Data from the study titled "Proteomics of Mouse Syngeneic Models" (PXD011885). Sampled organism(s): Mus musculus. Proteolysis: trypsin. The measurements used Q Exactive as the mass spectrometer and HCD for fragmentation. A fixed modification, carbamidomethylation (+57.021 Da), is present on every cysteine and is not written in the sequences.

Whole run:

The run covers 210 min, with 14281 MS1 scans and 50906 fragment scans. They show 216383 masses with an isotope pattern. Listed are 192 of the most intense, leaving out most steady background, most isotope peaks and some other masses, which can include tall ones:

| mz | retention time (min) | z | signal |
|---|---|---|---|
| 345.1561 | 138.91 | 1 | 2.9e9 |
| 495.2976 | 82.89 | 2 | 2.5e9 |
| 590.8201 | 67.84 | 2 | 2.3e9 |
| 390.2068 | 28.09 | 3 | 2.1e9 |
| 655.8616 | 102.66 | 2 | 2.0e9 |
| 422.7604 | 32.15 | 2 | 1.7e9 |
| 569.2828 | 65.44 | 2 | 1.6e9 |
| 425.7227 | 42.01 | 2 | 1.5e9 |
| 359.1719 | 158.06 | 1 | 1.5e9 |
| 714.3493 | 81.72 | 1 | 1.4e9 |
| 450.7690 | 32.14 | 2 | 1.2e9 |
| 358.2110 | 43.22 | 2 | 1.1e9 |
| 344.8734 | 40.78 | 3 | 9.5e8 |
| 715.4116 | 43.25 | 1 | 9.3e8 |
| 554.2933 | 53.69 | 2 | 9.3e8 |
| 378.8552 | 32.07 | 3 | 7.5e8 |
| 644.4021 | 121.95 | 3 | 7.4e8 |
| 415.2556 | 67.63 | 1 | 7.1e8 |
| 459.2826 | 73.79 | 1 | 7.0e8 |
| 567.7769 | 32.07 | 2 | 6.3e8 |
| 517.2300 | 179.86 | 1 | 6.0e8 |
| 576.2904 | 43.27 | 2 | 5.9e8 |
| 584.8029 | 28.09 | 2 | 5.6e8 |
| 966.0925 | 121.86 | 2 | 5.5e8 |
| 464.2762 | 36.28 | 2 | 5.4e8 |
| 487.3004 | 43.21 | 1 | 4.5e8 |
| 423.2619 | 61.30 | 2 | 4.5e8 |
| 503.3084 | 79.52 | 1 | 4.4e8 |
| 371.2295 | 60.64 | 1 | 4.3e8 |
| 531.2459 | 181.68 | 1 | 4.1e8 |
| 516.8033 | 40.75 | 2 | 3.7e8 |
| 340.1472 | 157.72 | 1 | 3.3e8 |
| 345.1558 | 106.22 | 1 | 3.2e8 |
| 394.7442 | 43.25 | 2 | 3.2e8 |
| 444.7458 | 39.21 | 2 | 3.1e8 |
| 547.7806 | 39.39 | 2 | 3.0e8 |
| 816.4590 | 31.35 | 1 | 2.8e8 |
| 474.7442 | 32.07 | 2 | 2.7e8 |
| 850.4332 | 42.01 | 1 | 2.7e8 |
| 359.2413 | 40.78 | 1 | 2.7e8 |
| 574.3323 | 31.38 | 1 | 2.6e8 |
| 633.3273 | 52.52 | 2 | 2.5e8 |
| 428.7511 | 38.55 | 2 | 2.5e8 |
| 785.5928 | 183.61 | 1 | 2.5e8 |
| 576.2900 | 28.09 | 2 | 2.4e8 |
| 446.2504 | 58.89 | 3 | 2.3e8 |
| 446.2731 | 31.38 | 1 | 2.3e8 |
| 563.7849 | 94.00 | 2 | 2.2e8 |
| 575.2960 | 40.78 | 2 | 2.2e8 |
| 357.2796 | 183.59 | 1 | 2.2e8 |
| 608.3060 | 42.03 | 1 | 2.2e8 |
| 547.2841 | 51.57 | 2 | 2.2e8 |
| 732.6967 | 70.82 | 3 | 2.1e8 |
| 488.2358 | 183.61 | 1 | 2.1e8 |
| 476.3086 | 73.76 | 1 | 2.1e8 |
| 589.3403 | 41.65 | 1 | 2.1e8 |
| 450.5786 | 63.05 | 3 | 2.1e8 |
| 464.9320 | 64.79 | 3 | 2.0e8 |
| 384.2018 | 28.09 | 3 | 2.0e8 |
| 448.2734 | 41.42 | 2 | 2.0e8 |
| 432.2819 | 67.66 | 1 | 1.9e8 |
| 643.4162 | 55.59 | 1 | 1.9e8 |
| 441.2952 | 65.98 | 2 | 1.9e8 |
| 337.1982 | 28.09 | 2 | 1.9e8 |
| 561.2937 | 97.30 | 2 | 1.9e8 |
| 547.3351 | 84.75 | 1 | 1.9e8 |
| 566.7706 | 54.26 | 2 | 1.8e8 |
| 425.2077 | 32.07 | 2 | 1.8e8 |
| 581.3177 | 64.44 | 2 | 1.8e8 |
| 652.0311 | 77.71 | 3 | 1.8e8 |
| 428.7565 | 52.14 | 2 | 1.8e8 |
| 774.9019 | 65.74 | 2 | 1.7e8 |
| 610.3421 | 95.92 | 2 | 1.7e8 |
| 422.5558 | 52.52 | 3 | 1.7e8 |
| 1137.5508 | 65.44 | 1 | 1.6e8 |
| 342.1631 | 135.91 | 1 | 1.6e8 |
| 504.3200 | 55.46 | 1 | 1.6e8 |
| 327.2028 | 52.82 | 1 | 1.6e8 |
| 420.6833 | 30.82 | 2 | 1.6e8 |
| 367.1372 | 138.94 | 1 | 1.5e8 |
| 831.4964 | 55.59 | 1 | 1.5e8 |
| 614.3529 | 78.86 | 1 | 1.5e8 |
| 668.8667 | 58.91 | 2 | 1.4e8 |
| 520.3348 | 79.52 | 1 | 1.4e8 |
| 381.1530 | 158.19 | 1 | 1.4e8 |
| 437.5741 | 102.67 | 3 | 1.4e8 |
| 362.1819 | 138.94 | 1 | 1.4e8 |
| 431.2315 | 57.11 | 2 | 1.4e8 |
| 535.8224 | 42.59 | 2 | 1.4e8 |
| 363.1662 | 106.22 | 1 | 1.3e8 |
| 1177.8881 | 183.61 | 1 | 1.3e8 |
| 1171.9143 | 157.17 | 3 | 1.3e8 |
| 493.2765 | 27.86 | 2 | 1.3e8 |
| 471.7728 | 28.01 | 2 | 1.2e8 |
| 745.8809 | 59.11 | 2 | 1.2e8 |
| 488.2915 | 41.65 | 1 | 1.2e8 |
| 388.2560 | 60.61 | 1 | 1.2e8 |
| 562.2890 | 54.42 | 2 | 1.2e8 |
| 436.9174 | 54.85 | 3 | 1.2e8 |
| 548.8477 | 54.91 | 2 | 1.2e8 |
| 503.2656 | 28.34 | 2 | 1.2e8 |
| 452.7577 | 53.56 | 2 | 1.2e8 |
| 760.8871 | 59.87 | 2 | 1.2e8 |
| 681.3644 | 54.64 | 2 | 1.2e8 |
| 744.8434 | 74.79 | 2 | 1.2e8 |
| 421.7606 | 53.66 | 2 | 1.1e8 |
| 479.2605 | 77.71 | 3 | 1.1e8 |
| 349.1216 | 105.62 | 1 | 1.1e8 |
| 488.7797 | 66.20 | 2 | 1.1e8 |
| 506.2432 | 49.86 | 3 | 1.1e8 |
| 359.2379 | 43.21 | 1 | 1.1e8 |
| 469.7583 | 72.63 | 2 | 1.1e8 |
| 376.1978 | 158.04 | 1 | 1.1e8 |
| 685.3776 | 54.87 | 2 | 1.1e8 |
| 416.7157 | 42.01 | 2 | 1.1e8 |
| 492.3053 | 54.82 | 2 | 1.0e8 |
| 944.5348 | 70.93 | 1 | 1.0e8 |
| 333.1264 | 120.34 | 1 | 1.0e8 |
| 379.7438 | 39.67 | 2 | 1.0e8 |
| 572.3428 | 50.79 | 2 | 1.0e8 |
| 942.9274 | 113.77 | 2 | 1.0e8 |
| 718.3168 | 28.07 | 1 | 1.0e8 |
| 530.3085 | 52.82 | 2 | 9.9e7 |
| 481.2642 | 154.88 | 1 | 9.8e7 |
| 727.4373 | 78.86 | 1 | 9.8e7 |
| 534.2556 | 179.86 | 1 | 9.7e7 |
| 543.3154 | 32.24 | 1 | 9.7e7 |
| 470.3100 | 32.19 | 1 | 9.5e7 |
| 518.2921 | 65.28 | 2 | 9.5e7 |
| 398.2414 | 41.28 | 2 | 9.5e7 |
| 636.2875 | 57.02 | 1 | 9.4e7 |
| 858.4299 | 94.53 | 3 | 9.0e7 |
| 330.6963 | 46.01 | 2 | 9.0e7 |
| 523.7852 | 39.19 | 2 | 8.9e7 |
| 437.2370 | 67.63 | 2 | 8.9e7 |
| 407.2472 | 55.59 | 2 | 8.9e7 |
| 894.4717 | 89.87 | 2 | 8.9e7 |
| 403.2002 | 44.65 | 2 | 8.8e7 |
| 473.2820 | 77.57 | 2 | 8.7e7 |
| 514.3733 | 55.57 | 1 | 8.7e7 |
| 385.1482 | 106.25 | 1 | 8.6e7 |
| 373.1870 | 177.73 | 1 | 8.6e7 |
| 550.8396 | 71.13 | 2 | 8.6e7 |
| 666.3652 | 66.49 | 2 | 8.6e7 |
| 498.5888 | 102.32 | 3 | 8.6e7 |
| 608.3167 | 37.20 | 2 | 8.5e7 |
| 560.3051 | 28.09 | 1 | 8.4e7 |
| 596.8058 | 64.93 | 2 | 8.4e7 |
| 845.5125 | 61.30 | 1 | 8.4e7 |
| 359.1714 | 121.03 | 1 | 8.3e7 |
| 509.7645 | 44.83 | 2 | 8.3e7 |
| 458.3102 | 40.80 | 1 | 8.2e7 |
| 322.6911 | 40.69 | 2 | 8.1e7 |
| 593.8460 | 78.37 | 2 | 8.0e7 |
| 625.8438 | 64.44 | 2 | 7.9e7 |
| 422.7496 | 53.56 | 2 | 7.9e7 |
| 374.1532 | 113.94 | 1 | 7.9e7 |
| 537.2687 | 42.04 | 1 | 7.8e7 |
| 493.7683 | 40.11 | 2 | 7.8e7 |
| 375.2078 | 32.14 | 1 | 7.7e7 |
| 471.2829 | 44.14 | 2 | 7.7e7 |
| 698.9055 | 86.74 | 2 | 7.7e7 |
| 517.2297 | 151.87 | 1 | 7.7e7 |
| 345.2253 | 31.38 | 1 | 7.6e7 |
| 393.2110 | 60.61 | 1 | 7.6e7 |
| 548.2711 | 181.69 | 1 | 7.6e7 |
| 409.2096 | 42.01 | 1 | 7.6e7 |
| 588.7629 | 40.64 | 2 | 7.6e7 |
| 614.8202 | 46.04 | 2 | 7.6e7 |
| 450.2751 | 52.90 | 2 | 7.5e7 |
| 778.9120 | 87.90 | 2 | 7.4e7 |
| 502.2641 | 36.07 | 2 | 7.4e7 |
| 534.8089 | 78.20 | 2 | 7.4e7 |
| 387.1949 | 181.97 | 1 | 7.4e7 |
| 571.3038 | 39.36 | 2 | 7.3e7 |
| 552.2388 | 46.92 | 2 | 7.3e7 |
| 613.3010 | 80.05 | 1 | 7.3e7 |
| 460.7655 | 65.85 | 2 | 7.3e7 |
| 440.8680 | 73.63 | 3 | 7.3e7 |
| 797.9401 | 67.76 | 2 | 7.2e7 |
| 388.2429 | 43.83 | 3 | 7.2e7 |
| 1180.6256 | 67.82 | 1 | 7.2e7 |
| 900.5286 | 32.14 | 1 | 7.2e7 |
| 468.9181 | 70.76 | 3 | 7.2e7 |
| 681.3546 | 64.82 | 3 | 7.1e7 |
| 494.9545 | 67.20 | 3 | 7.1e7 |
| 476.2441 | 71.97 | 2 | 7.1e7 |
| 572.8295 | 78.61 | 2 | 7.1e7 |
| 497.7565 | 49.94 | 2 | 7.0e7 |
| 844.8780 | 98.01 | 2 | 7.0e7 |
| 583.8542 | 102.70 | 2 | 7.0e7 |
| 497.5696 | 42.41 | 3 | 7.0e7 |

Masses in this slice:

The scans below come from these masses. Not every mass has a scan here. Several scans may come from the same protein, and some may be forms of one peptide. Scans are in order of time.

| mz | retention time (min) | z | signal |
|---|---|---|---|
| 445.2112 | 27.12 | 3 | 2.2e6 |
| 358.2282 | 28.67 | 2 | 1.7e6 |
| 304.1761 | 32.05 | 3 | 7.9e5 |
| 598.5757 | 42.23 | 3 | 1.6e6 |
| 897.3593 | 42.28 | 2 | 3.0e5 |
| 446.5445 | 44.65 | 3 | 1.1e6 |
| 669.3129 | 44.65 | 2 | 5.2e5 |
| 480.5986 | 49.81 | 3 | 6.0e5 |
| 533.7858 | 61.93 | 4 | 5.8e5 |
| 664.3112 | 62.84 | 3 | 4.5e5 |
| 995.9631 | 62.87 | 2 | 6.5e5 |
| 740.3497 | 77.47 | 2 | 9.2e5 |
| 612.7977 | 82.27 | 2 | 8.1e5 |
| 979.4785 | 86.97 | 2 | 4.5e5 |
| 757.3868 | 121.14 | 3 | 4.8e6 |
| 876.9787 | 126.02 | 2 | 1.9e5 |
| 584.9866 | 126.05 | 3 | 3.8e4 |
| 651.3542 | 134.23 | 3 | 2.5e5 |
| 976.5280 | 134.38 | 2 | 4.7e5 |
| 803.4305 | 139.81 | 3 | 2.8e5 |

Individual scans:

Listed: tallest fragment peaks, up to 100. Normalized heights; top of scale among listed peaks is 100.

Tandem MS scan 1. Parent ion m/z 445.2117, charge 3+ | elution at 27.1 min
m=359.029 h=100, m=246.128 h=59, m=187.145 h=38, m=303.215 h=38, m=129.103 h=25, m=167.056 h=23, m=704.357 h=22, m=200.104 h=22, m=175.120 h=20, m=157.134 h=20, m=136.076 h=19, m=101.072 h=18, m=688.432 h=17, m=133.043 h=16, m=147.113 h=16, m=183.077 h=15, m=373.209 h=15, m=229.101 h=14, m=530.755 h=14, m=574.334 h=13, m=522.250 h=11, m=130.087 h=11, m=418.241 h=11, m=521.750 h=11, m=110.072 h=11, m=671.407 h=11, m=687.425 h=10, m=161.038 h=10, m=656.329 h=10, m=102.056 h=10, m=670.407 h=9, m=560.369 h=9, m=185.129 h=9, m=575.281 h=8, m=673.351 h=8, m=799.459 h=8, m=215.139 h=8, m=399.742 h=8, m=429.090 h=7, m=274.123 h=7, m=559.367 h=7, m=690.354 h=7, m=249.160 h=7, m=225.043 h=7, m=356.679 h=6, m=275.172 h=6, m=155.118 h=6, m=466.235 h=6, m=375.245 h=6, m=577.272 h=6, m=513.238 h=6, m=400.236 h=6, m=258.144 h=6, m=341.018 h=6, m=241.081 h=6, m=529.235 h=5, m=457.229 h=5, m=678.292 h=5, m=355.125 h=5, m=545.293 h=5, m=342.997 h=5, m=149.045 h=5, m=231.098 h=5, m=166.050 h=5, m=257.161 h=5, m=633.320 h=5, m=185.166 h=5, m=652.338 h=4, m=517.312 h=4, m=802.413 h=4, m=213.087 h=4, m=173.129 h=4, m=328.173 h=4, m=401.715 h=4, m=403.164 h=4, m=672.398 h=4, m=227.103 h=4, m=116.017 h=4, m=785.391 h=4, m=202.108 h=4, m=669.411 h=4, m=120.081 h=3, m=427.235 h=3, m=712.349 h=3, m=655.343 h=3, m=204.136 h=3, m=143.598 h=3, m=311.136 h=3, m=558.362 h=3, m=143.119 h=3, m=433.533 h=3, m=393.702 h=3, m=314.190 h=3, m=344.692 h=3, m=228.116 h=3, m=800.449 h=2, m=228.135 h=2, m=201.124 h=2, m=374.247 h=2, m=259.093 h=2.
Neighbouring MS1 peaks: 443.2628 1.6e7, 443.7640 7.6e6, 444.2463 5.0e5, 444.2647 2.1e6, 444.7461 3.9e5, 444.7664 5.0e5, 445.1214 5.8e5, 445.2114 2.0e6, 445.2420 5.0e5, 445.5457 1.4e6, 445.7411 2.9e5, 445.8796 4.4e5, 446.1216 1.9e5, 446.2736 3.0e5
Identified fragments: 175.120 [y_1 +R], 303.215 [y_2 +K], 418.241 [y_3 +D], 517.312 [y_4 +V], 574.334 [y_5 +G], 344.692 [y_6^2+ +N], 802.413 [y_7 +N], 401.715 [y_7^2+], 466.235 [y_8^2+ +E], 530.755 [y_9^2+ +E], 274.123 [b_2 +CI], 403.164 [b_3 +E], 143.598 [y_2-NH3^2+], 400.236 [y_3-H2O], 785.391 [y_7-NH3], 457.229 [y_8-H2O^2+], 521.750 [y_9-H2O^2+], 522.250 [y_9-NH3^2+], 133.043 [a_1], 246.128 [a_2], 102.056 [Imm-E]
Putative peptide: CIEENNGVDKR - medium; CLEENNGVDKR - very low
These differ only by I and L, which have the same mass.
Protein: Neutral amino acid transporter A (Slc1a4, O35874) (or a close relative)

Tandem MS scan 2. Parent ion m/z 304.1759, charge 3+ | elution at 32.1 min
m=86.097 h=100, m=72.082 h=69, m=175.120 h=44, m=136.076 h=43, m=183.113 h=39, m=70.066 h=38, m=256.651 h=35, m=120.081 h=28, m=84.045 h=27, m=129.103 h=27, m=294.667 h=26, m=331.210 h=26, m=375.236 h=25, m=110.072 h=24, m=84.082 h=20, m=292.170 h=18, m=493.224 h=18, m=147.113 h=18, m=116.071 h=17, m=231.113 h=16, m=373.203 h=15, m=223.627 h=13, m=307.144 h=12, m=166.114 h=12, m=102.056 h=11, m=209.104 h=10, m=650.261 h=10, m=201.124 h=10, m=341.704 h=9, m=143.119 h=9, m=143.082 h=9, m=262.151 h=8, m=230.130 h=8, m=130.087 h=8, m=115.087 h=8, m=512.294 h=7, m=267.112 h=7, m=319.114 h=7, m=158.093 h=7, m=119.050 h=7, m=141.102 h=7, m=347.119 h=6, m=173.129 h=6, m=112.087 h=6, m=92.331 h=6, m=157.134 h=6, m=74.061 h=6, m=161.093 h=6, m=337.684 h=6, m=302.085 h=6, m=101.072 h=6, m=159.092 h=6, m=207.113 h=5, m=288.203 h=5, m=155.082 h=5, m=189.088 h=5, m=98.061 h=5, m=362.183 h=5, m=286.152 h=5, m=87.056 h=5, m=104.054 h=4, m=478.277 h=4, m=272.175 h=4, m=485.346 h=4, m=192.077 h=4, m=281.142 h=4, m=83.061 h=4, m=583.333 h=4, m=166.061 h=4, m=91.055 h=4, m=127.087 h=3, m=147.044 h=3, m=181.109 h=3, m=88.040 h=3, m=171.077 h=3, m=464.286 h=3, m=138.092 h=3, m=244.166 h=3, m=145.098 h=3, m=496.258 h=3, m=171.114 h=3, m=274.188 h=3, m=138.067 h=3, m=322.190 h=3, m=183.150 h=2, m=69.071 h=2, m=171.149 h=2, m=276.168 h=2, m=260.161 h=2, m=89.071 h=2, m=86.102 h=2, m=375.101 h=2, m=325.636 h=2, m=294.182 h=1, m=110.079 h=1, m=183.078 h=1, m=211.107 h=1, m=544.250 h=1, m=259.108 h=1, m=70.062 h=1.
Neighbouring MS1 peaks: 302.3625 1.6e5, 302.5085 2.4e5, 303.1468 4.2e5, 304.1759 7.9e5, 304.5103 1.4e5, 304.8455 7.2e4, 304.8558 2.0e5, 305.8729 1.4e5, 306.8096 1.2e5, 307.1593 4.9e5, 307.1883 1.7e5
Identified fragments: 175.120 [y_1 +R], 262.151 [y_2 +S], 375.236 [y_3 +L], 512.294 [y_4 +H], 256.651 [y_4^2+], 583.333 [y_5 +A], 292.170 [y_5^2+], 341.704 [y_6^2+ +V], 158.093 [y_1-NH3], 211.107 [b_2-H2O], 102.056 [a_1], 201.124 [a_2], 322.190 [int AHL], 72.082 [Imm-V], 84.045 [Imm-E-H2O], 86.097 [Imm-L/I], 110.072 [Imm-H], 112.087 [Imm-R-NH3]
Putative peptide: EVVAHLSR - high
Protein: Immunoglobulin superfamily member 3 (Igsf3, Q6ZQA6)

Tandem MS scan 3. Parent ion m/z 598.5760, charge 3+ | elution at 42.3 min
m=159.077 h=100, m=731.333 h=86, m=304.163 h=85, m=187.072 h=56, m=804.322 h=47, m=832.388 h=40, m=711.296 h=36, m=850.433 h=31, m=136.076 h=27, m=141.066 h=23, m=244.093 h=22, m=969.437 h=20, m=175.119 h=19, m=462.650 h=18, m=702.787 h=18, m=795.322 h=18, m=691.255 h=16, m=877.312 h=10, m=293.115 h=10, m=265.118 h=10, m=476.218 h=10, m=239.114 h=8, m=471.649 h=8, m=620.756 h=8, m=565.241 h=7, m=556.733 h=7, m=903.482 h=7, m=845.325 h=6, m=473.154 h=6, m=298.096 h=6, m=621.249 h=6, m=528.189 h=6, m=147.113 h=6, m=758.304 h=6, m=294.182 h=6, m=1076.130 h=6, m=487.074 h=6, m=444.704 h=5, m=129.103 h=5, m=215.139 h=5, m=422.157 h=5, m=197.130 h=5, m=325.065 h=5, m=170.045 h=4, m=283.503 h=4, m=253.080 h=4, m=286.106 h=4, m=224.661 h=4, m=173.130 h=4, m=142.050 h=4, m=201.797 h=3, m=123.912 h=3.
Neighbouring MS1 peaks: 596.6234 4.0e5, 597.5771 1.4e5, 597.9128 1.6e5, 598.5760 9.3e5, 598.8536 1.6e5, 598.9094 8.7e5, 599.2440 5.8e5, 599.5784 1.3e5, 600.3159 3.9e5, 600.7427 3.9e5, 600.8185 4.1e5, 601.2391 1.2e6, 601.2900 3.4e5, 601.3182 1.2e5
Identified fragments: 175.119 [y_1 +R], 304.163 [y_2 +E], 731.333 [y_6], 832.388 [y_7 +T], 969.437 [y_8 +H], 565.241 [y_9^2+ +C], 711.296 [y_11^2+ +YE], 804.322 [y_13^2+ +GE], 187.072 [b_2 +DA], 244.093 [b_3 +G], 476.218 [y_8-H2O^2+], 556.733 [y_9-NH3^2+], 620.756 [y_10-H2O^2+], 621.249 [y_10-NH3^2+], 702.787 [y_11-NH3^2+], 795.322 [y_13-H2O^2+], 159.077 [a_2], 239.114 [int HT], 265.118 [int EY-CO], 293.115 [int EY], 298.096 [int CH], 422.157 [int EYE], 528.189 [int ECHT], 136.076 [Imm-Y]
Putative peptide: DAGEYECHTPNTDER - high
Protein: Immunoglobulin superfamily member 3 (Igsf3, Q6ZQA6)

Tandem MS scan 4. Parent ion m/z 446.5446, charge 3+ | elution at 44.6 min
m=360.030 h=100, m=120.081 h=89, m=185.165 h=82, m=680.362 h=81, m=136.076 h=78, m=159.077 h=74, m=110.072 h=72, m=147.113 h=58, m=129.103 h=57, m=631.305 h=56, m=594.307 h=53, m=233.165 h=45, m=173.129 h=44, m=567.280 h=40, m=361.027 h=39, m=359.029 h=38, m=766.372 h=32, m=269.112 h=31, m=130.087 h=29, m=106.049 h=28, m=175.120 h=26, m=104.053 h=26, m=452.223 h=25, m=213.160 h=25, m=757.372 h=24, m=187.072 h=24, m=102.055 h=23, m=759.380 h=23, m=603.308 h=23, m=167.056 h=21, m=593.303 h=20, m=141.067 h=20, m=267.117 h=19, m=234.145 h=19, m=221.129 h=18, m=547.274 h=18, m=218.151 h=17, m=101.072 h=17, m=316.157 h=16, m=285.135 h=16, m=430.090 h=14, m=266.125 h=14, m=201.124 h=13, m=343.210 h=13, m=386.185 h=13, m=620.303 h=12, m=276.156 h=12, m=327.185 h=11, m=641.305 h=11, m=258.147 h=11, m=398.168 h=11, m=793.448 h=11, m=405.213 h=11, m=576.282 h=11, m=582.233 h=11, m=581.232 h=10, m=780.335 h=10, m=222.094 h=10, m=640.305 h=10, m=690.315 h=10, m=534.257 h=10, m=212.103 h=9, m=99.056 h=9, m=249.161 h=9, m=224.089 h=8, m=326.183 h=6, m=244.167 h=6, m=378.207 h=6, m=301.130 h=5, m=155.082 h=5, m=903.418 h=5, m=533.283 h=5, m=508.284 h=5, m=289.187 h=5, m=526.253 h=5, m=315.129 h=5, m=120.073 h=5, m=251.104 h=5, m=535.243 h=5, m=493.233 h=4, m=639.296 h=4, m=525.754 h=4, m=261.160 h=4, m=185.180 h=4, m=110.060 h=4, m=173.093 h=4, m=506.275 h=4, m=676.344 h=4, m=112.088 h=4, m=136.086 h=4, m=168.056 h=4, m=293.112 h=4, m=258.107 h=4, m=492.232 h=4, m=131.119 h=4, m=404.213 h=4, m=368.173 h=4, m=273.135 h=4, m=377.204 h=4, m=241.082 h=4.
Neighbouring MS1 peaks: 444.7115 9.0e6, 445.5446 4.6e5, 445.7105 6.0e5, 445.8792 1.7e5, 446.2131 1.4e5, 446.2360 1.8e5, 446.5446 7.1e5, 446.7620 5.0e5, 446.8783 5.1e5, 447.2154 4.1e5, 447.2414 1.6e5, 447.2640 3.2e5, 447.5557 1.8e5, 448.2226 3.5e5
Identified fragments: 147.113 [y_1 +K], 218.151 [y_2 +A], 289.187 [y_3 +A], 603.308 [y_6 +GEQ], 766.372 [y_7 +Y], 903.418 [y_8 +H], 452.223 [y_8^2+], 525.754 [y_9^2+ +F], 576.282 [y_10^2+ +T], 187.072 [b_2 +DA], 129.103 [y_1-H2O], 130.087 [y_1-NH3], 201.124 [y_2-NH3], 567.280 [y_10-H2O^2+], 159.077 [a_2], 315.129 [int GEQ], 368.173 [int TFH-H2O], 386.185 [int TFH], 101.072 [Imm-Q], 102.055 [Imm-E], 110.072 [Imm-H], 120.081 [Imm-F], 136.076 [Imm-Y], 526.253 [y_9^2+ M+1]
Putative peptide: DATFHYGEQAAK - high
Protein: Immunoglobulin superfamily member 3 (Igsf3, Q6ZQA6)

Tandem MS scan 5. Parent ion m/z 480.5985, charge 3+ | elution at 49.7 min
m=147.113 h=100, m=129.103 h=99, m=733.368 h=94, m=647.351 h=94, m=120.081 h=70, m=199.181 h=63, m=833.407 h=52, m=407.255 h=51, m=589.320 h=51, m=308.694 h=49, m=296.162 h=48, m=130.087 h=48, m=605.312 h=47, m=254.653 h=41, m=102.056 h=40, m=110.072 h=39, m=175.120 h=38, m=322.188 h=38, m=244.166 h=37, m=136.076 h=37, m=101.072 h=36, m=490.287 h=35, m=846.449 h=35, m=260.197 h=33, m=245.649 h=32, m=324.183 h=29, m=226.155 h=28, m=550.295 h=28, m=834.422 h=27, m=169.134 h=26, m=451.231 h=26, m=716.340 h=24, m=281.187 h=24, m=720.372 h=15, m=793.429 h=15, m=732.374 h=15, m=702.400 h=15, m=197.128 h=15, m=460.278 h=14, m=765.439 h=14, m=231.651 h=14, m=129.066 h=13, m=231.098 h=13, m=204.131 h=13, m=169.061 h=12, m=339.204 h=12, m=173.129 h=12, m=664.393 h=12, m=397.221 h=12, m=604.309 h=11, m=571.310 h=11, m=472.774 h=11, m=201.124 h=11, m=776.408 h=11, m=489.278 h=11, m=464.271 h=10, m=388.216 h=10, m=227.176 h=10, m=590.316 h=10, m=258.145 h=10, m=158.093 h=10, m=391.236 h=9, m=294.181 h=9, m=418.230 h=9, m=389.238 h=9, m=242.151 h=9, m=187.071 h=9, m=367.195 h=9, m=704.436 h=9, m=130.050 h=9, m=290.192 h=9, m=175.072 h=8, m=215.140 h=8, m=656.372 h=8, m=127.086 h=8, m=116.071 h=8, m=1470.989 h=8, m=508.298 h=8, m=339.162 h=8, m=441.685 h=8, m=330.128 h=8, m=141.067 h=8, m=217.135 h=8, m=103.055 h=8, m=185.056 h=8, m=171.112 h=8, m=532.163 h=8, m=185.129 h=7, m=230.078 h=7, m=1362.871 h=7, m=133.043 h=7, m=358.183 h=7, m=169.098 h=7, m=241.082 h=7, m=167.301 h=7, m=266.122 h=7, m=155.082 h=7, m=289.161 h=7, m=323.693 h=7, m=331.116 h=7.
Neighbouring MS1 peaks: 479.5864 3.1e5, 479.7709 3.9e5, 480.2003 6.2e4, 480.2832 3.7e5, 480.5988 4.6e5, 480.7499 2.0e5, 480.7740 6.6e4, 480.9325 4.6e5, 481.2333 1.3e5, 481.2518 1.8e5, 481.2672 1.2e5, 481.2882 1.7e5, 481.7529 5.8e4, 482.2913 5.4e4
Identified fragments: 175.120 [y_1 +R], 322.188 [y_2 +F], 451.231 [y_3 +E], 550.295 [y_4 +V], 647.351 [y_5 +P], 324.183 [y_5^2+], 776.408 [y_6 +E], 833.407 [y_7 +G], 407.255 [b_3 +RLH], 204.131 [b_3^2+], 508.298 [b_4 +T], 254.653 [b_4^2+], 664.393 [b_6 +VG], 793.429 [b_7 +E], 397.221 [b_7^2+], 158.093 [y_1-NH3], 127.086 [b_2-NH3^2+], 389.238 [b_3-H2O], 490.287 [b_4-H2O], 245.649 [b_4-H2O^2+], 323.693 [b_6-H2O^2+], 388.216 [b_7-H2O^2+], 765.439 [a_7], 258.145 [int TVG], 102.056 [Imm-E], 110.072 [Imm-H], 120.081 [Imm-F]
Putative peptide: RLHTVGEPVEFR - high
Protein: Immunoglobulin superfamily member 3 (Igsf3, Q6ZQA6)

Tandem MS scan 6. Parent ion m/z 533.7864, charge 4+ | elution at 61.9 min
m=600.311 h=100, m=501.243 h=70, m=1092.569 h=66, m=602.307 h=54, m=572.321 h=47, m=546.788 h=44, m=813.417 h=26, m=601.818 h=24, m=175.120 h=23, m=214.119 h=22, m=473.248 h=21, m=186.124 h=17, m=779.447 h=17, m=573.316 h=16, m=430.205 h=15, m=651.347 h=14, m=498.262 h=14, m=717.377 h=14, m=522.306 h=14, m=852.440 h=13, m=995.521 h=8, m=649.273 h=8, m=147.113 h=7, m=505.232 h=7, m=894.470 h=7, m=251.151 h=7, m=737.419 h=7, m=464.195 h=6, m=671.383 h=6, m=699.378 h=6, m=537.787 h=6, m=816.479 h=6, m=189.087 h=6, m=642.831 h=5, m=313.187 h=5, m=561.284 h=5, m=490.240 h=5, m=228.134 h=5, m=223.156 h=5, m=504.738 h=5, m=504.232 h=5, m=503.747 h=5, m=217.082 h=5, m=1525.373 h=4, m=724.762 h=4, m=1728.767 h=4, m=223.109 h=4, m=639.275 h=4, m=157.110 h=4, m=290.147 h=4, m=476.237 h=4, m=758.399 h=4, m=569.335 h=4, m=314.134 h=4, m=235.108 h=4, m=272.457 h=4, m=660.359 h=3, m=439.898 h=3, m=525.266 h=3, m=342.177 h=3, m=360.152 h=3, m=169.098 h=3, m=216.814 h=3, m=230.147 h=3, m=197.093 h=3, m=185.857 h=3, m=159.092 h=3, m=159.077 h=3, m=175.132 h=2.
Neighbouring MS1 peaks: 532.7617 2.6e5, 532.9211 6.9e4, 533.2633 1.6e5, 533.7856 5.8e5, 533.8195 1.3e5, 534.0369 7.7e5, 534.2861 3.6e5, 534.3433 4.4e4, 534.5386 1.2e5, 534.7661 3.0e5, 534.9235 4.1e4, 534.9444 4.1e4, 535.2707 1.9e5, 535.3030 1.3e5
Identified fragments: 175.120 [y_1 +R], 522.306 [y_4 +FTV], 651.347 [y_5 +E], 779.447 [y_6 +K], 894.470 [y_7 +D], 995.521 [y_8 +T], 498.262 [y_8^2+], 1092.569 [y_9 +P], 546.788 [y_9^2+], 660.359 [y_11^2+ +VQ], 717.377 [y_12^2+ +N], 430.205 [b_4], 501.243 [b_5 +A], 600.311 [b_6 +V], 699.378 [b_7 +V], 813.417 [b_8 +N], 157.110 [y_1-H2O], 537.787 [y_9-H2O^2+], 601.818 [y_10-H2O^2+], 602.307 [y_10-NH3^2+], 758.399 [y_13-NH3^2+], 473.248 [a_5], 572.321 [a_6], 671.383 [a_7], 186.124 [int VN-CO], 189.087 [int SE-CO], 214.119 [int VN], 217.082 [int SE], 228.134 [int VQ], 313.187 [int VVN], 314.134 [int PTD], 342.177 [int NVQ]
Putative peptide: RSEGAVVNVQPTDKEFTVR - high
Protein: Immunoglobulin superfamily member 3 (Igsf3, Q6ZQA6)

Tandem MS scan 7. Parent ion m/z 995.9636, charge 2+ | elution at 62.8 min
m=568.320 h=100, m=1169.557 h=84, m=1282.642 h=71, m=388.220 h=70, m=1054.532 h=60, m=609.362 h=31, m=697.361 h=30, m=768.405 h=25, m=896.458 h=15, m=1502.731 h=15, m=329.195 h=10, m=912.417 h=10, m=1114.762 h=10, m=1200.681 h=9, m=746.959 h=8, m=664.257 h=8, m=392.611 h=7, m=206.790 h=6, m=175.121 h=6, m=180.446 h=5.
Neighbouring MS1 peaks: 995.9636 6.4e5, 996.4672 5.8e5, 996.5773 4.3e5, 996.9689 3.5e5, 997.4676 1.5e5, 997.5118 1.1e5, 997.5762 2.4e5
Identified fragments: 175.121 [y_1 +R], 329.195 [y_3 +GP], 568.320 [y_6 +PAA], 697.361 [y_7 +E], 768.405 [y_8 +A], 896.458 [y_9 +Q], 1054.532 [y_11 +GT], 1169.557 [y_12 +D], 1282.642 [y_13 +L], 1502.731 [y_15 +GY]
Putative peptide: SGETNGYLDGTQAEPAAGPR - high
Protein: Neutral amino acid transporter A (Slc1a4, O35874)

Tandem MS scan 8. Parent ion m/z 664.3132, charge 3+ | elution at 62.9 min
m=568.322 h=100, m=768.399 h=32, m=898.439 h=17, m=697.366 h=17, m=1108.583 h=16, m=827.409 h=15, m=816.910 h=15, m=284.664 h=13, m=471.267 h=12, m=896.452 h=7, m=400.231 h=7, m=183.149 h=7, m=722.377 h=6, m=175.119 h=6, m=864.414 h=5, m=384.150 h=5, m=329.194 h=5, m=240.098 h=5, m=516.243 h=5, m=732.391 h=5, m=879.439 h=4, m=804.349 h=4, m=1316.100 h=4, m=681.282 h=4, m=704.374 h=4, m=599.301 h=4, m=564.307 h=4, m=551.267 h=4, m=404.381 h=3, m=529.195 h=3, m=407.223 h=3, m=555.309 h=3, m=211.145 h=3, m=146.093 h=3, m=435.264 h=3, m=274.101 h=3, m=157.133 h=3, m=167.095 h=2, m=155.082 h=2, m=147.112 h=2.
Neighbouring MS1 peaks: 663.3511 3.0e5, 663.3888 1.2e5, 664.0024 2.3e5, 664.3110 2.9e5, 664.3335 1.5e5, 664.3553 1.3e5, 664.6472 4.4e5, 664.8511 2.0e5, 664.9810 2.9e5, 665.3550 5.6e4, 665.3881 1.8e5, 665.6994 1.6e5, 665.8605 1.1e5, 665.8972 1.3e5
The same neutral mass as scan 7, in a different charge state and at about the same time. The peaks in common include that scan's y_1, y_3, y_6, y_7, y_8 and y_9.
Identified fragments: 175.119 [y_1 +R], 329.194 [y_3 +GP], 400.231 [y_4 +A], 471.267 [y_5 +A], 568.322 [y_6 +P], 284.664 [y_6^2+], 697.366 [y_7 +E], 768.399 [y_8 +A], 896.452 [y_9 +Q], 274.101 [b_3 +SGE], 879.439 [y_9-NH3], 529.195 [b_6-NH3], 804.349 [b_8-H2O], 155.082 [int GP]
Putative peptide: SGETNGYLDGTQAEPAAGPR - fairly high
Protein: Neutral amino acid transporter A (Slc1a4, O35874)

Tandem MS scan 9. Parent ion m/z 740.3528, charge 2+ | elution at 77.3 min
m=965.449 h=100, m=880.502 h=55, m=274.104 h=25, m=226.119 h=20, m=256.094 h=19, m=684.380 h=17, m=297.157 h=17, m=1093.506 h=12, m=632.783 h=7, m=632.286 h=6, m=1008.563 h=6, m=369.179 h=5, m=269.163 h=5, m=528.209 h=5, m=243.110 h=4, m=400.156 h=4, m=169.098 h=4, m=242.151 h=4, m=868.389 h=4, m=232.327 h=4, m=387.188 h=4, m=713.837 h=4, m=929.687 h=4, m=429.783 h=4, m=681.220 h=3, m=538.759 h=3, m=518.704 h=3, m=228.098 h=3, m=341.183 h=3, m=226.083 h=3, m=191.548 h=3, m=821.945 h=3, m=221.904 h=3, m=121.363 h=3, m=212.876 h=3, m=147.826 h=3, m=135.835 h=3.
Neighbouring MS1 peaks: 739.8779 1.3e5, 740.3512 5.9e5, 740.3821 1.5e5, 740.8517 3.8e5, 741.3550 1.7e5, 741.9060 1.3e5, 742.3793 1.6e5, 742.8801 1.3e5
Identified fragments: 868.389 [y_7], 965.449 [y_8 +P], 1093.506 [y_9 +Q], 274.104 [b_3 +DGT], 387.188 [b_4 +L], 256.094 [b_3-H2O], 369.179 [b_4-H2O], 226.119 [int QP], 242.151 [int LQ]
Putative peptide: DGTLQPGSAYWER - fairly high
Protein: Immunoglobulin superfamily member 3 (Igsf3, Q6ZQA6)

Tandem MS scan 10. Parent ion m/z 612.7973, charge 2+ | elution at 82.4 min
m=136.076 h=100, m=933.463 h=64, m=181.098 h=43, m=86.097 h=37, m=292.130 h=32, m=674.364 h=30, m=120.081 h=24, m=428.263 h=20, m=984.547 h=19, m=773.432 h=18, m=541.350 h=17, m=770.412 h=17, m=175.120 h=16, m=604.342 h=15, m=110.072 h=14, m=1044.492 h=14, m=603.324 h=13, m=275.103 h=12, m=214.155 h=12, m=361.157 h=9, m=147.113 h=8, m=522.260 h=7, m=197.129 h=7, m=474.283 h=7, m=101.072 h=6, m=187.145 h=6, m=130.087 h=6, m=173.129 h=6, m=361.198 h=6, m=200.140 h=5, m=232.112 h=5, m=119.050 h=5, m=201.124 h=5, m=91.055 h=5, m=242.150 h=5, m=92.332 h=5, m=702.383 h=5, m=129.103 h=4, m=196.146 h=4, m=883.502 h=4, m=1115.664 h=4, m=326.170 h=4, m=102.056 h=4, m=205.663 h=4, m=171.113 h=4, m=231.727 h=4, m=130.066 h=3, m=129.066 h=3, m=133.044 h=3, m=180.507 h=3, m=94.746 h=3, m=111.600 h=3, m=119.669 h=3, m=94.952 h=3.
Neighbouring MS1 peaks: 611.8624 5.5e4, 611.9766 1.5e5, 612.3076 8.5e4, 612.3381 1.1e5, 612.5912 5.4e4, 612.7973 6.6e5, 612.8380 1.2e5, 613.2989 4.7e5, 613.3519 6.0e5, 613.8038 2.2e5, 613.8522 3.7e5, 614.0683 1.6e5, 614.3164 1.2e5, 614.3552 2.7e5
Identified fragments: 175.120 [y_1 +R], 361.198 [y_2 +W], 474.283 [y_3 +L], 603.324 [y_4 +E], 674.364 [y_5 +A], 773.432 [y_6 +V], 933.463 [y_7 +C], 292.130 [b_2 +YQ], 1044.492 [y_8-NH3], 522.260 [y_8-H2O^2+], 275.103 [b_2-NH3], 171.113 [int VA], 86.097 [Imm-L/I], 101.072 [Imm-Q], 102.056 [Imm-E], 133.044 [Imm-C(cam)], 136.076 [Imm-Y]
Putative peptide: YQCVAELWR - high
Protein: Immunoglobulin superfamily member 3 (Igsf3, Q6ZQA6)

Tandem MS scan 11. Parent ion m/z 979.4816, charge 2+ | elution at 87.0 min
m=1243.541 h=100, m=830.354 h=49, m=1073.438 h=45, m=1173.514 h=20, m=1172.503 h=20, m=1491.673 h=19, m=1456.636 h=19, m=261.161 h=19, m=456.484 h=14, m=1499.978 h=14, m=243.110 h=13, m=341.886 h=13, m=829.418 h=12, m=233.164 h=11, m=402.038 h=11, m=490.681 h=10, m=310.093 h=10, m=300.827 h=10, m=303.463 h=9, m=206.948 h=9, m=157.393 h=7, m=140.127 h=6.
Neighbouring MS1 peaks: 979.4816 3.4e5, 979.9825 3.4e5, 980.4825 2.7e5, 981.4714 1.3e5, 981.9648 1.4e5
Identified fragments: 830.354 [y_7], 1073.438 [y_9 +QD], 1172.503 [y_10 +V], 1243.541 [y_11 +A], 261.161 [b_2 +LF], 233.164 [a_2], 243.110 [int QN], 1173.514 [y_10 M+1]
Putative peptide: LFIQNVAVQDSGTYSCR - fairly high
Protein: Immunoglobulin superfamily member 3 (Igsf3, Q6ZQA6)

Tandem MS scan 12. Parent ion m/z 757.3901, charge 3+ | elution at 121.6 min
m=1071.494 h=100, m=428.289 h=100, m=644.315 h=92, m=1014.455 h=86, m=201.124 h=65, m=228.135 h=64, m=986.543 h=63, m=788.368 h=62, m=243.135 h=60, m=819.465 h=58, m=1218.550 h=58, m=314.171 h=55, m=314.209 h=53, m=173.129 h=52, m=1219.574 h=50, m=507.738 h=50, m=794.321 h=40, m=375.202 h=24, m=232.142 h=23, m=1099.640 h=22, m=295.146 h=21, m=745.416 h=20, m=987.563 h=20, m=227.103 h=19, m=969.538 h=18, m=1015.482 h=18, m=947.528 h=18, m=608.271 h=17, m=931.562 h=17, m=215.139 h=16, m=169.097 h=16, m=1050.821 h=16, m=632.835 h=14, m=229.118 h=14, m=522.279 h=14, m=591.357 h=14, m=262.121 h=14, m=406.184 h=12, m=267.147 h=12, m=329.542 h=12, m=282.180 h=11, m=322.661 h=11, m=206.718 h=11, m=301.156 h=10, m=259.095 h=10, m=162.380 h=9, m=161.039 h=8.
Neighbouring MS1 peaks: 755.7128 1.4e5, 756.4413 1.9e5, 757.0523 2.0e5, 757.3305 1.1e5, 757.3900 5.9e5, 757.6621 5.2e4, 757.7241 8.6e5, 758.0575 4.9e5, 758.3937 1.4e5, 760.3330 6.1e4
Identified fragments: 232.142 [y_2 +GR], 644.315 [y_5 +PWE], 322.661 [y_5^2+], 788.368 [y_7 +GS], 1014.455 [y_9 +PE], 507.738 [y_9^2+], 1071.494 [y_10 +G], 1218.550 [y_11 +F], 201.124 [b_2 +TV], 314.209 [b_3 +L], 173.129 [a_2], 227.103 [int PE], 375.202 [int AVFG]
Putative peptide: TVLLSVGPDAVFGPEGSPWEGR - fairly high
Protein: Immunoglobulin superfamily member 3 (Igsf3, Q6ZQA6)

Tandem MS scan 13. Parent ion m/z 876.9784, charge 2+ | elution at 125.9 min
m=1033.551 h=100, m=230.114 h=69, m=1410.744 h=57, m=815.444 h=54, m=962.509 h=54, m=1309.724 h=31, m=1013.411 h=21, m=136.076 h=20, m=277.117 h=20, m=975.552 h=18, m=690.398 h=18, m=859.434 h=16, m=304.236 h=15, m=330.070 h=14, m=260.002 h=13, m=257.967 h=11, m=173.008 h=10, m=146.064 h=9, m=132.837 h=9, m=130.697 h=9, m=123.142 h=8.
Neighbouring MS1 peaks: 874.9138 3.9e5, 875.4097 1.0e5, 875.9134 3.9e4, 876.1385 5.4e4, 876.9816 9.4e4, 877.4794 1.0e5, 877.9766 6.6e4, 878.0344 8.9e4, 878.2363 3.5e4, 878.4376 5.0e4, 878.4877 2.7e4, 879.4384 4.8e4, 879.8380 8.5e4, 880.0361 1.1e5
Identified fragments: 815.444 [y_7], 962.509 [y_8 +F], 1033.551 [y_9 +A], 1410.744 [y_12 +TYL], 230.114 [b_2 +TQ], 136.076 [Imm-Y]
Putative peptide: TQITYLAFPGEMLLR - fairly high
Protein: Neutral amino acid transporter A (Slc1a4, O35874)

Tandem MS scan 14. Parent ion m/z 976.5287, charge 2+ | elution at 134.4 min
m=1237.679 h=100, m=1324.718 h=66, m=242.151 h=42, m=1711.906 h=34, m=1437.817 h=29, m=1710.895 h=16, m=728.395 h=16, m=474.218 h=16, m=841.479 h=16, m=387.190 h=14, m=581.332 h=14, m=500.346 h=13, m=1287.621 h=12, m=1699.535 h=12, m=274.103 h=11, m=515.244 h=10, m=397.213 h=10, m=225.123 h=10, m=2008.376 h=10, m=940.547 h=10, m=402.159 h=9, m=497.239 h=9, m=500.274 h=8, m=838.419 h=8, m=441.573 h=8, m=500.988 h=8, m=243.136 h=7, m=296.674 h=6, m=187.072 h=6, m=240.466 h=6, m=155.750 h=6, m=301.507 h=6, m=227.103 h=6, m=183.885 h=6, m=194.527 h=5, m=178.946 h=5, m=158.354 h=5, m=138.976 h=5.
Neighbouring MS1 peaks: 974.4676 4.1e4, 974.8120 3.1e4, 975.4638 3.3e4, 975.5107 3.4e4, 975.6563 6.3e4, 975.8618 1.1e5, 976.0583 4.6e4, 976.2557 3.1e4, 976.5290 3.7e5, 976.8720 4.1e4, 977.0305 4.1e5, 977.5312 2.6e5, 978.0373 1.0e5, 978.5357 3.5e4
Identified fragments: 581.332 [y_5], 728.395 [y_6 +F], 841.479 [y_7 +L], 940.547 [y_8 +V], 1237.679 [y_11 +PEA], 1324.718 [y_12 +S], 1437.817 [y_13 +L], 1710.895 [y_16 +SGE], 242.151 [b_2 +LQ], 515.244 [b_5 +SGE], 225.123 [b_2-NH3], 497.239 [b_5-H2O], 187.072 [int GE], 227.103 [int PE], 274.103 [int SGE], 387.190 [int SGEL], 402.159 [int QSGE]
Putative peptide: LQSGELSPEAVLFTYLGK - fairly high
Protein: Fatty-acid amide hydrolase 1 (Faah, O08914)

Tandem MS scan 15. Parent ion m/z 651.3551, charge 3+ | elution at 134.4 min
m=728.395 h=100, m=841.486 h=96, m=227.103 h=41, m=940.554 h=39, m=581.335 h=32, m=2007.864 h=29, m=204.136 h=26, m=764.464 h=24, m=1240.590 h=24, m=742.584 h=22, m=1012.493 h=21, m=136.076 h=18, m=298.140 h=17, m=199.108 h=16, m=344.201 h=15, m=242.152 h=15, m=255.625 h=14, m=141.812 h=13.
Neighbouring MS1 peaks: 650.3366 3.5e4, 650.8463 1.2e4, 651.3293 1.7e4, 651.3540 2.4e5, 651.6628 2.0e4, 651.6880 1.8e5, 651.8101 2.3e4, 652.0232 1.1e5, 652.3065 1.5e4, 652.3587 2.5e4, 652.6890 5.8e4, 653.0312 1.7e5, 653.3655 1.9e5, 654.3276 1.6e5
Same neutral mass as scan 14, in a different charge state and at about the same time. The peaks in common include that scan's b_2, y_5, y_6, y_7 and y_8.
Identified fragments: 204.136 [y_2 +GK], 581.335 [y_5 +TYL], 728.395 [y_6 +F], 841.486 [y_7 +L], 940.554 [y_8 +V], 242.152 [b_2 +LQ], 1012.493 [b_10], 199.108 [int PE-CO], 227.103 [int PE], 298.140 [int PEA], 136.076 [Imm-Y]
Putative peptide: LQSGELSPEAVLFTYLGK - fairly high
Protein: Fatty-acid amide hydrolase 1 (Faah, O08914)

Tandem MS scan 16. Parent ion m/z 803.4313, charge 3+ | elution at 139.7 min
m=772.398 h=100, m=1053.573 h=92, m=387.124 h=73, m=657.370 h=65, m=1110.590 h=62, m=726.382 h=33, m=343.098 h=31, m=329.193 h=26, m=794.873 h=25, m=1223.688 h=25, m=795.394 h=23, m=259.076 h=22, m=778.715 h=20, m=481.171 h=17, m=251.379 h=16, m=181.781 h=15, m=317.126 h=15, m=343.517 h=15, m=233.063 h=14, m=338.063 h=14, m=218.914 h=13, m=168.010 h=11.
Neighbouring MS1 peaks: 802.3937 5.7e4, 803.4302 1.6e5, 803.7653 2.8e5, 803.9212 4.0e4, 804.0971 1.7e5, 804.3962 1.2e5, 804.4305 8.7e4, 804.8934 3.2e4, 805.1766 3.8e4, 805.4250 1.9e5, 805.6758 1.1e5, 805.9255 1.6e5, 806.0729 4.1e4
Identified fragments: 329.193 [y_3 +PGR], 657.370 [y_6 +LNT], 772.398 [y_7 +D], 1053.573 [y_10 +PAL], 1110.590 [y_11 +G], 1223.688 [y_12 +L], 726.382 [y_14^2+ +PM], 317.126 [b_3 +AMN]
Putative peptide: AMNLDVVLTPMLGPALDLNTPGR - fairly high
Protein: Fatty-acid amide hydrolase 1 (Faah, O08914)

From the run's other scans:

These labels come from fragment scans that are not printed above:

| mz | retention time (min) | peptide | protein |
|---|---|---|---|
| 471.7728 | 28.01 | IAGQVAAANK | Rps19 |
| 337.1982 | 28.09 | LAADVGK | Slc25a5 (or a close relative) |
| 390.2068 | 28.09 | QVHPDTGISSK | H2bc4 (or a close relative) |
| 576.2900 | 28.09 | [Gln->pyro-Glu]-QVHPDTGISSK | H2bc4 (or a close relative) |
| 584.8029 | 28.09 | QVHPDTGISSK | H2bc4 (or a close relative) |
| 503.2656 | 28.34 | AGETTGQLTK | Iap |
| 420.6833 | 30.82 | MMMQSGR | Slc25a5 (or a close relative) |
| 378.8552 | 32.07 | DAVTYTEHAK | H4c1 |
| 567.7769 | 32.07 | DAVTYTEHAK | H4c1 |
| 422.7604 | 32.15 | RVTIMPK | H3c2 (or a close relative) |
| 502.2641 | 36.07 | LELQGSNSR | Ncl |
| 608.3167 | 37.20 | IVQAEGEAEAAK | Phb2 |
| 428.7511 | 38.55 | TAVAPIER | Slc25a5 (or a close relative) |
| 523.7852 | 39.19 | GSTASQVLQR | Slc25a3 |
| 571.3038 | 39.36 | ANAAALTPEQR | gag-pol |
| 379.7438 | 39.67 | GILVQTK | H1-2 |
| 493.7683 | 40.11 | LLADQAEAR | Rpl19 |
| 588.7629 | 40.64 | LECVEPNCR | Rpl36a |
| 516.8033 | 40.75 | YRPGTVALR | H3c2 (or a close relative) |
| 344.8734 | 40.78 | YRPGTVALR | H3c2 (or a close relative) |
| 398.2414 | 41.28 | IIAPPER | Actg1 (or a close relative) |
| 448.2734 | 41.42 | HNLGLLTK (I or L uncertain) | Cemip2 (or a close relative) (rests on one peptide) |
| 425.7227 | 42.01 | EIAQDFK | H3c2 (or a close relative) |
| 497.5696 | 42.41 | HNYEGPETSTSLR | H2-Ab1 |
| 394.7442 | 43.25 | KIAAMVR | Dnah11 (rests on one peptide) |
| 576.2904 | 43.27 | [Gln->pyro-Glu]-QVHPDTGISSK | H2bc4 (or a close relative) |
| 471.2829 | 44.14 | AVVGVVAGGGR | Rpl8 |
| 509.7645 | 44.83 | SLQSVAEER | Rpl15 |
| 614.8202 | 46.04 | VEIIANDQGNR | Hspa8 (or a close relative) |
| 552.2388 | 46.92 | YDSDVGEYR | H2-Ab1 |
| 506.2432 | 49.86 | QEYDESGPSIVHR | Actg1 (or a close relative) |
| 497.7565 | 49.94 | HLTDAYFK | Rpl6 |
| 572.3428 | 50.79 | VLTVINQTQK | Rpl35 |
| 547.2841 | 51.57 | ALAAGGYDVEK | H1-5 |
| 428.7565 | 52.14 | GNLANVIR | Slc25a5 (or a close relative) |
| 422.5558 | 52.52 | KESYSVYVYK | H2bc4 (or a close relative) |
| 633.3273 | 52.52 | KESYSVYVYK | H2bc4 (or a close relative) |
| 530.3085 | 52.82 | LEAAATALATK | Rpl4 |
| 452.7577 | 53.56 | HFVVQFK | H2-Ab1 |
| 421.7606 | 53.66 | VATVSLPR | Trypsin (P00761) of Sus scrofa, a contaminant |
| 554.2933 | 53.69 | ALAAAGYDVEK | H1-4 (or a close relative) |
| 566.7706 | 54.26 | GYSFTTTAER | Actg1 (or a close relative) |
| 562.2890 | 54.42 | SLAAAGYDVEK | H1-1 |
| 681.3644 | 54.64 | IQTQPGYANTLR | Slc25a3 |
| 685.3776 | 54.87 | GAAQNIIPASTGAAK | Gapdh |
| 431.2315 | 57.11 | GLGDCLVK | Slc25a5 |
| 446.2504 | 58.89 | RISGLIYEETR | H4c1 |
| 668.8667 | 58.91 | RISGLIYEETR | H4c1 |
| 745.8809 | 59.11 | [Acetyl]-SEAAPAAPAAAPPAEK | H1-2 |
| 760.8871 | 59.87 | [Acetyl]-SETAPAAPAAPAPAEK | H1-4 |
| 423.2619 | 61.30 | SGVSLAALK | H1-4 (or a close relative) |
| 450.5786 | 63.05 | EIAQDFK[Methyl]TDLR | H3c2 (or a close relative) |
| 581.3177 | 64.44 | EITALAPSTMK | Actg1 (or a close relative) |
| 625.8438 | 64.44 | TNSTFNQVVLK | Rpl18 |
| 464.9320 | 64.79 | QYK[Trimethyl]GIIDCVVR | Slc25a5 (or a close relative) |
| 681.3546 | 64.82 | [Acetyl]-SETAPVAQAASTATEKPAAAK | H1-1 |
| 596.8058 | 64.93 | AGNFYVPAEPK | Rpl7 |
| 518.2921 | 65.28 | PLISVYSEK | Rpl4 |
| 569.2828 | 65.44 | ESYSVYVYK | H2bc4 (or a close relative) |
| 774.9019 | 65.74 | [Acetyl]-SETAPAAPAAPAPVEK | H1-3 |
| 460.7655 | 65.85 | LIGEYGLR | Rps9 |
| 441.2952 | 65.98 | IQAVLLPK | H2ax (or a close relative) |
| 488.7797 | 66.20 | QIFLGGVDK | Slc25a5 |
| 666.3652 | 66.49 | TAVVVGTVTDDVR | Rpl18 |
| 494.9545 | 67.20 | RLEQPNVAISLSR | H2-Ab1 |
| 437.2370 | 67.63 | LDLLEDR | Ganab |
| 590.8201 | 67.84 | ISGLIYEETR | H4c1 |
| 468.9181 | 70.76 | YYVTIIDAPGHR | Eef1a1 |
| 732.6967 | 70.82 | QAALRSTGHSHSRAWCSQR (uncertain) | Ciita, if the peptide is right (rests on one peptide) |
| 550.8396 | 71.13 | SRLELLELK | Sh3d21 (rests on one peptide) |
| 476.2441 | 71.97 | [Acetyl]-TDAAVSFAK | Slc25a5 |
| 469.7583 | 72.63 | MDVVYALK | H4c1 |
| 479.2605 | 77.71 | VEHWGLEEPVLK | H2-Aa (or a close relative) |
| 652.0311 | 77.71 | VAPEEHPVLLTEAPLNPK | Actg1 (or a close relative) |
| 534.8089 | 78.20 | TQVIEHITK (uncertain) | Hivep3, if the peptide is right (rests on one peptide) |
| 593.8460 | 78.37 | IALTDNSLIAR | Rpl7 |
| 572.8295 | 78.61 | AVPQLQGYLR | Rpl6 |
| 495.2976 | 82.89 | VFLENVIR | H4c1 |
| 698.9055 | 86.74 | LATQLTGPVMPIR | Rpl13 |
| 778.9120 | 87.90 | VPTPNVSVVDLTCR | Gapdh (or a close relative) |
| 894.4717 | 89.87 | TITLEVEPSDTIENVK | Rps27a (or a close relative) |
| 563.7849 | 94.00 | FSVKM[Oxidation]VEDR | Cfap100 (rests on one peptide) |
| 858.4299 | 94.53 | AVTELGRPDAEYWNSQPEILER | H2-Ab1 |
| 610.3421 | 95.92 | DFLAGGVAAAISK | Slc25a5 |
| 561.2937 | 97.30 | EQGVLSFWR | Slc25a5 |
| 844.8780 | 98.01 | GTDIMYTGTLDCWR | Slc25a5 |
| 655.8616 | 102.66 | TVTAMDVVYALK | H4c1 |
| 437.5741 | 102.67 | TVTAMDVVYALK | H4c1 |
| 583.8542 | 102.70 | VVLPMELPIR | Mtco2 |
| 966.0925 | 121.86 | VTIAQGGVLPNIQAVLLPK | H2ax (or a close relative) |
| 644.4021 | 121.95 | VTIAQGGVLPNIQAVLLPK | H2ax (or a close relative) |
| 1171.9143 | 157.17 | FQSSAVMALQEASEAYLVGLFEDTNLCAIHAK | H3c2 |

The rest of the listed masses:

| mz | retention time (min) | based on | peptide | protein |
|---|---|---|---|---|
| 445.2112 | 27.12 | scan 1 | CIEENNGVDKR (I or L uncertain) | Slc1a4 (or a close relative) |
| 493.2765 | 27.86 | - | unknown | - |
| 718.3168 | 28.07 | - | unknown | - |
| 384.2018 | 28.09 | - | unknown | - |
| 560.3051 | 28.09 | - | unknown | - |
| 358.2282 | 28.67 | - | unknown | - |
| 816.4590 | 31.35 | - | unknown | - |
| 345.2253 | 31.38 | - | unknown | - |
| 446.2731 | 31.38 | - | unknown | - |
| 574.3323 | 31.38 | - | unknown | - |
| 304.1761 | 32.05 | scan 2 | EVVAHLSR | Igsf3 |
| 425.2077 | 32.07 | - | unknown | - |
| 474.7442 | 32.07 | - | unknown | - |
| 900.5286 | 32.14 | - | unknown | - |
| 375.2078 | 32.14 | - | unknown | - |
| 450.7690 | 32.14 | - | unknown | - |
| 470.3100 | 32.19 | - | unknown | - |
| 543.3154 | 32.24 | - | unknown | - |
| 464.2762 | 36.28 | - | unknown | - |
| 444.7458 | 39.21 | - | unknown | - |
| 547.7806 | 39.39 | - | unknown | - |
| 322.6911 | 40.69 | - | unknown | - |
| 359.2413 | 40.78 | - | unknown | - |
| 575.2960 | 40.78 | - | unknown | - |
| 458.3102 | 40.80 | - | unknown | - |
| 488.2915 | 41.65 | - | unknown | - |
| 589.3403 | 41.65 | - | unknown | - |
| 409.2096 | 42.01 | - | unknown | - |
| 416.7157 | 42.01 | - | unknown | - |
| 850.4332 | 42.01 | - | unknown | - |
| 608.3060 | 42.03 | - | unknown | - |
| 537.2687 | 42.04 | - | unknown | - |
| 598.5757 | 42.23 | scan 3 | DAGEYECHTPNTDER | Igsf3 |
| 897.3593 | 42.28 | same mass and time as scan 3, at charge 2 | DAGEYECHTPNTDER | Igsf3 |
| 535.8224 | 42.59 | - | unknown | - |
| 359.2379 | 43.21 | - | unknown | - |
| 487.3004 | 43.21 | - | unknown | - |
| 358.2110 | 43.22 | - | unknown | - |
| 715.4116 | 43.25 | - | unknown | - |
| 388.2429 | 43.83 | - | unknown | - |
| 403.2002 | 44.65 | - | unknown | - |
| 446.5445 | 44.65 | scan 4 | DATFHYGEQAAK | Igsf3 |
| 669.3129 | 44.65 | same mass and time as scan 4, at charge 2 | DATFHYGEQAAK | Igsf3 |
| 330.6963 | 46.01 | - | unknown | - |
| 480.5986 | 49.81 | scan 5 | RLHTVGEPVEFR | Igsf3 |
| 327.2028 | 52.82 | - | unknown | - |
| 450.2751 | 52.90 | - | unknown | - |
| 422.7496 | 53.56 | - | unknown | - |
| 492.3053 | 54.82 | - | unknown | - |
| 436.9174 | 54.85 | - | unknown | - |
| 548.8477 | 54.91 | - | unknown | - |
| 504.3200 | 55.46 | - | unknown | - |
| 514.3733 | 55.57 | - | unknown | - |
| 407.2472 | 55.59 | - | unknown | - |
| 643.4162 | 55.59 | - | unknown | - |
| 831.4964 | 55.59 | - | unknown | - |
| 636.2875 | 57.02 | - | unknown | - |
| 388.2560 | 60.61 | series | probably a PEG-type polymer or detergent, one of a series 44.026 Da apart in neutral mass | - |
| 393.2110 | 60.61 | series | probably a PEG-type polymer or detergent, one of a series 44.026 Da apart in neutral mass | - |
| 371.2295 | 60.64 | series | probably a PEG-type polymer or detergent, one of a series 44.026 Da apart in neutral mass | - |
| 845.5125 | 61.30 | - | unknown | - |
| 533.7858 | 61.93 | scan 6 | RSEGAVVNVQPTDKEFTVR | Igsf3 |
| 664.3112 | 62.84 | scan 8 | SGETNGYLDGTQAEPAAGPR | Slc1a4 |
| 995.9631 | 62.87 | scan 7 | SGETNGYLDGTQAEPAAGPR | Slc1a4 |
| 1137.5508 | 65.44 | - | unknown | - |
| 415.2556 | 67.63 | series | probably a PEG-type polymer or detergent, one of a series 44.026 Da apart in neutral mass | - |
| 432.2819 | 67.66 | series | probably a PEG-type polymer or detergent, one of a series 44.026 Da apart in neutral mass | - |
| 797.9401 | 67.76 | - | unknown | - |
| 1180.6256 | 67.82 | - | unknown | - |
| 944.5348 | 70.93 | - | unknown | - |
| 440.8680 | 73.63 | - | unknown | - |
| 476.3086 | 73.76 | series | probably a PEG-type polymer or detergent, one of a series 44.026 Da apart in neutral mass | - |
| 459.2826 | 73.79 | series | probably a PEG-type polymer or detergent, one of a series 44.026 Da apart in neutral mass | - |
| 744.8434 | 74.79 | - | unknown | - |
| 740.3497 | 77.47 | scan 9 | DGTLQPGSAYWER | Igsf3 |
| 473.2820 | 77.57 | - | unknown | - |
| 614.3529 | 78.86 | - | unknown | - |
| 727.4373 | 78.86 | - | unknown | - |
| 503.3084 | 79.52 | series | probably a PEG-type polymer or detergent, one of a series 44.026 Da apart in neutral mass | - |
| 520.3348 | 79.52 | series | probably a PEG-type polymer or detergent, one of a series 44.026 Da apart in neutral mass | - |
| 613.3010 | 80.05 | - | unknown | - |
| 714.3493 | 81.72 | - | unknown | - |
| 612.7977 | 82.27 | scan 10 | YQCVAELWR | Igsf3 |
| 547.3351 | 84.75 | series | probably a PEG-type polymer or detergent, one of a series 44.026 Da apart in neutral mass | - |
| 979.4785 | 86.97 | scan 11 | LFIQNVAVQDSGTYSCR | Igsf3 |
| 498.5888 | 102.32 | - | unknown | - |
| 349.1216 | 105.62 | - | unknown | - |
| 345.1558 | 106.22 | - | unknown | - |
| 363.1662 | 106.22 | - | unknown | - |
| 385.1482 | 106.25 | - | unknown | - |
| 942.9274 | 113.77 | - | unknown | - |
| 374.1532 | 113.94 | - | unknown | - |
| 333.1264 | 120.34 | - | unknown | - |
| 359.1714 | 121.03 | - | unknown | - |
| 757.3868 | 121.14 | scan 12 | TVLLSVGPDAVFGPEGSPWEGR | Igsf3 |
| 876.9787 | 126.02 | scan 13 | TQITYLAFPGEMLLR | Slc1a4 |
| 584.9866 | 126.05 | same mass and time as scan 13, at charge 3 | TQITYLAFPGEMLLR | Slc1a4 |
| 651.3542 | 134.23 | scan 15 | LQSGELSPEAVLFTYLGK | Faah |
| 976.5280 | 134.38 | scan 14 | LQSGELSPEAVLFTYLGK | Faah |
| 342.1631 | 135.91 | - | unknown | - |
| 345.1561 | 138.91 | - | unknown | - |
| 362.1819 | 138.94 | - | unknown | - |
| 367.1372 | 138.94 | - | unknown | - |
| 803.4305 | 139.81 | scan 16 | AMNLDVVLTPMLGPALDLNTPGR | Faah |
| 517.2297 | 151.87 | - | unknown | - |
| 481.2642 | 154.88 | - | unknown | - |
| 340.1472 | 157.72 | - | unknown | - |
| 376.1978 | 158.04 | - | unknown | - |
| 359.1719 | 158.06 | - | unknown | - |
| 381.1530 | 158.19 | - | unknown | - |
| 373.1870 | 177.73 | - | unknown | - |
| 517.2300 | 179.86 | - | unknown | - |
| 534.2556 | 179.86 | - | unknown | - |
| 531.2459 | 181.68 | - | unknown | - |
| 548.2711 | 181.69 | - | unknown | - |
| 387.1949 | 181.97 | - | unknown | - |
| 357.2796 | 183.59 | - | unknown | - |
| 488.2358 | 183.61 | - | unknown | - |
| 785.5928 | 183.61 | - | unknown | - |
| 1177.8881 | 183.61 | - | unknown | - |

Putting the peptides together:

- Scans 1, 7, 8 and 13: 3 peptides of Neutral amino acid transporter A (Slc1a4, O35874). These scans cover residues 4-23, 70-84 and 355-365 of its 532 residues. 1 of the peptides could also come from a close relative.
- Scans 2, 3, 4, 5, 6, 9, 10, 11 and 12: 9 peptides of Immunoglobulin superfamily member 3 (Igsf3, Q6ZQA6). These scans cover residues 114-128, 266-284, 290-301, 466-478, 643-651, 865-884, 903-919 and 1031-1052 of its 1194 residues.
- Scans 14, 15 and 16: 2 peptides of Fatty-acid amide hydrolase 1 (Faah, O08914). These scans cover residues 86-103 and 464-486 of its 579 residues.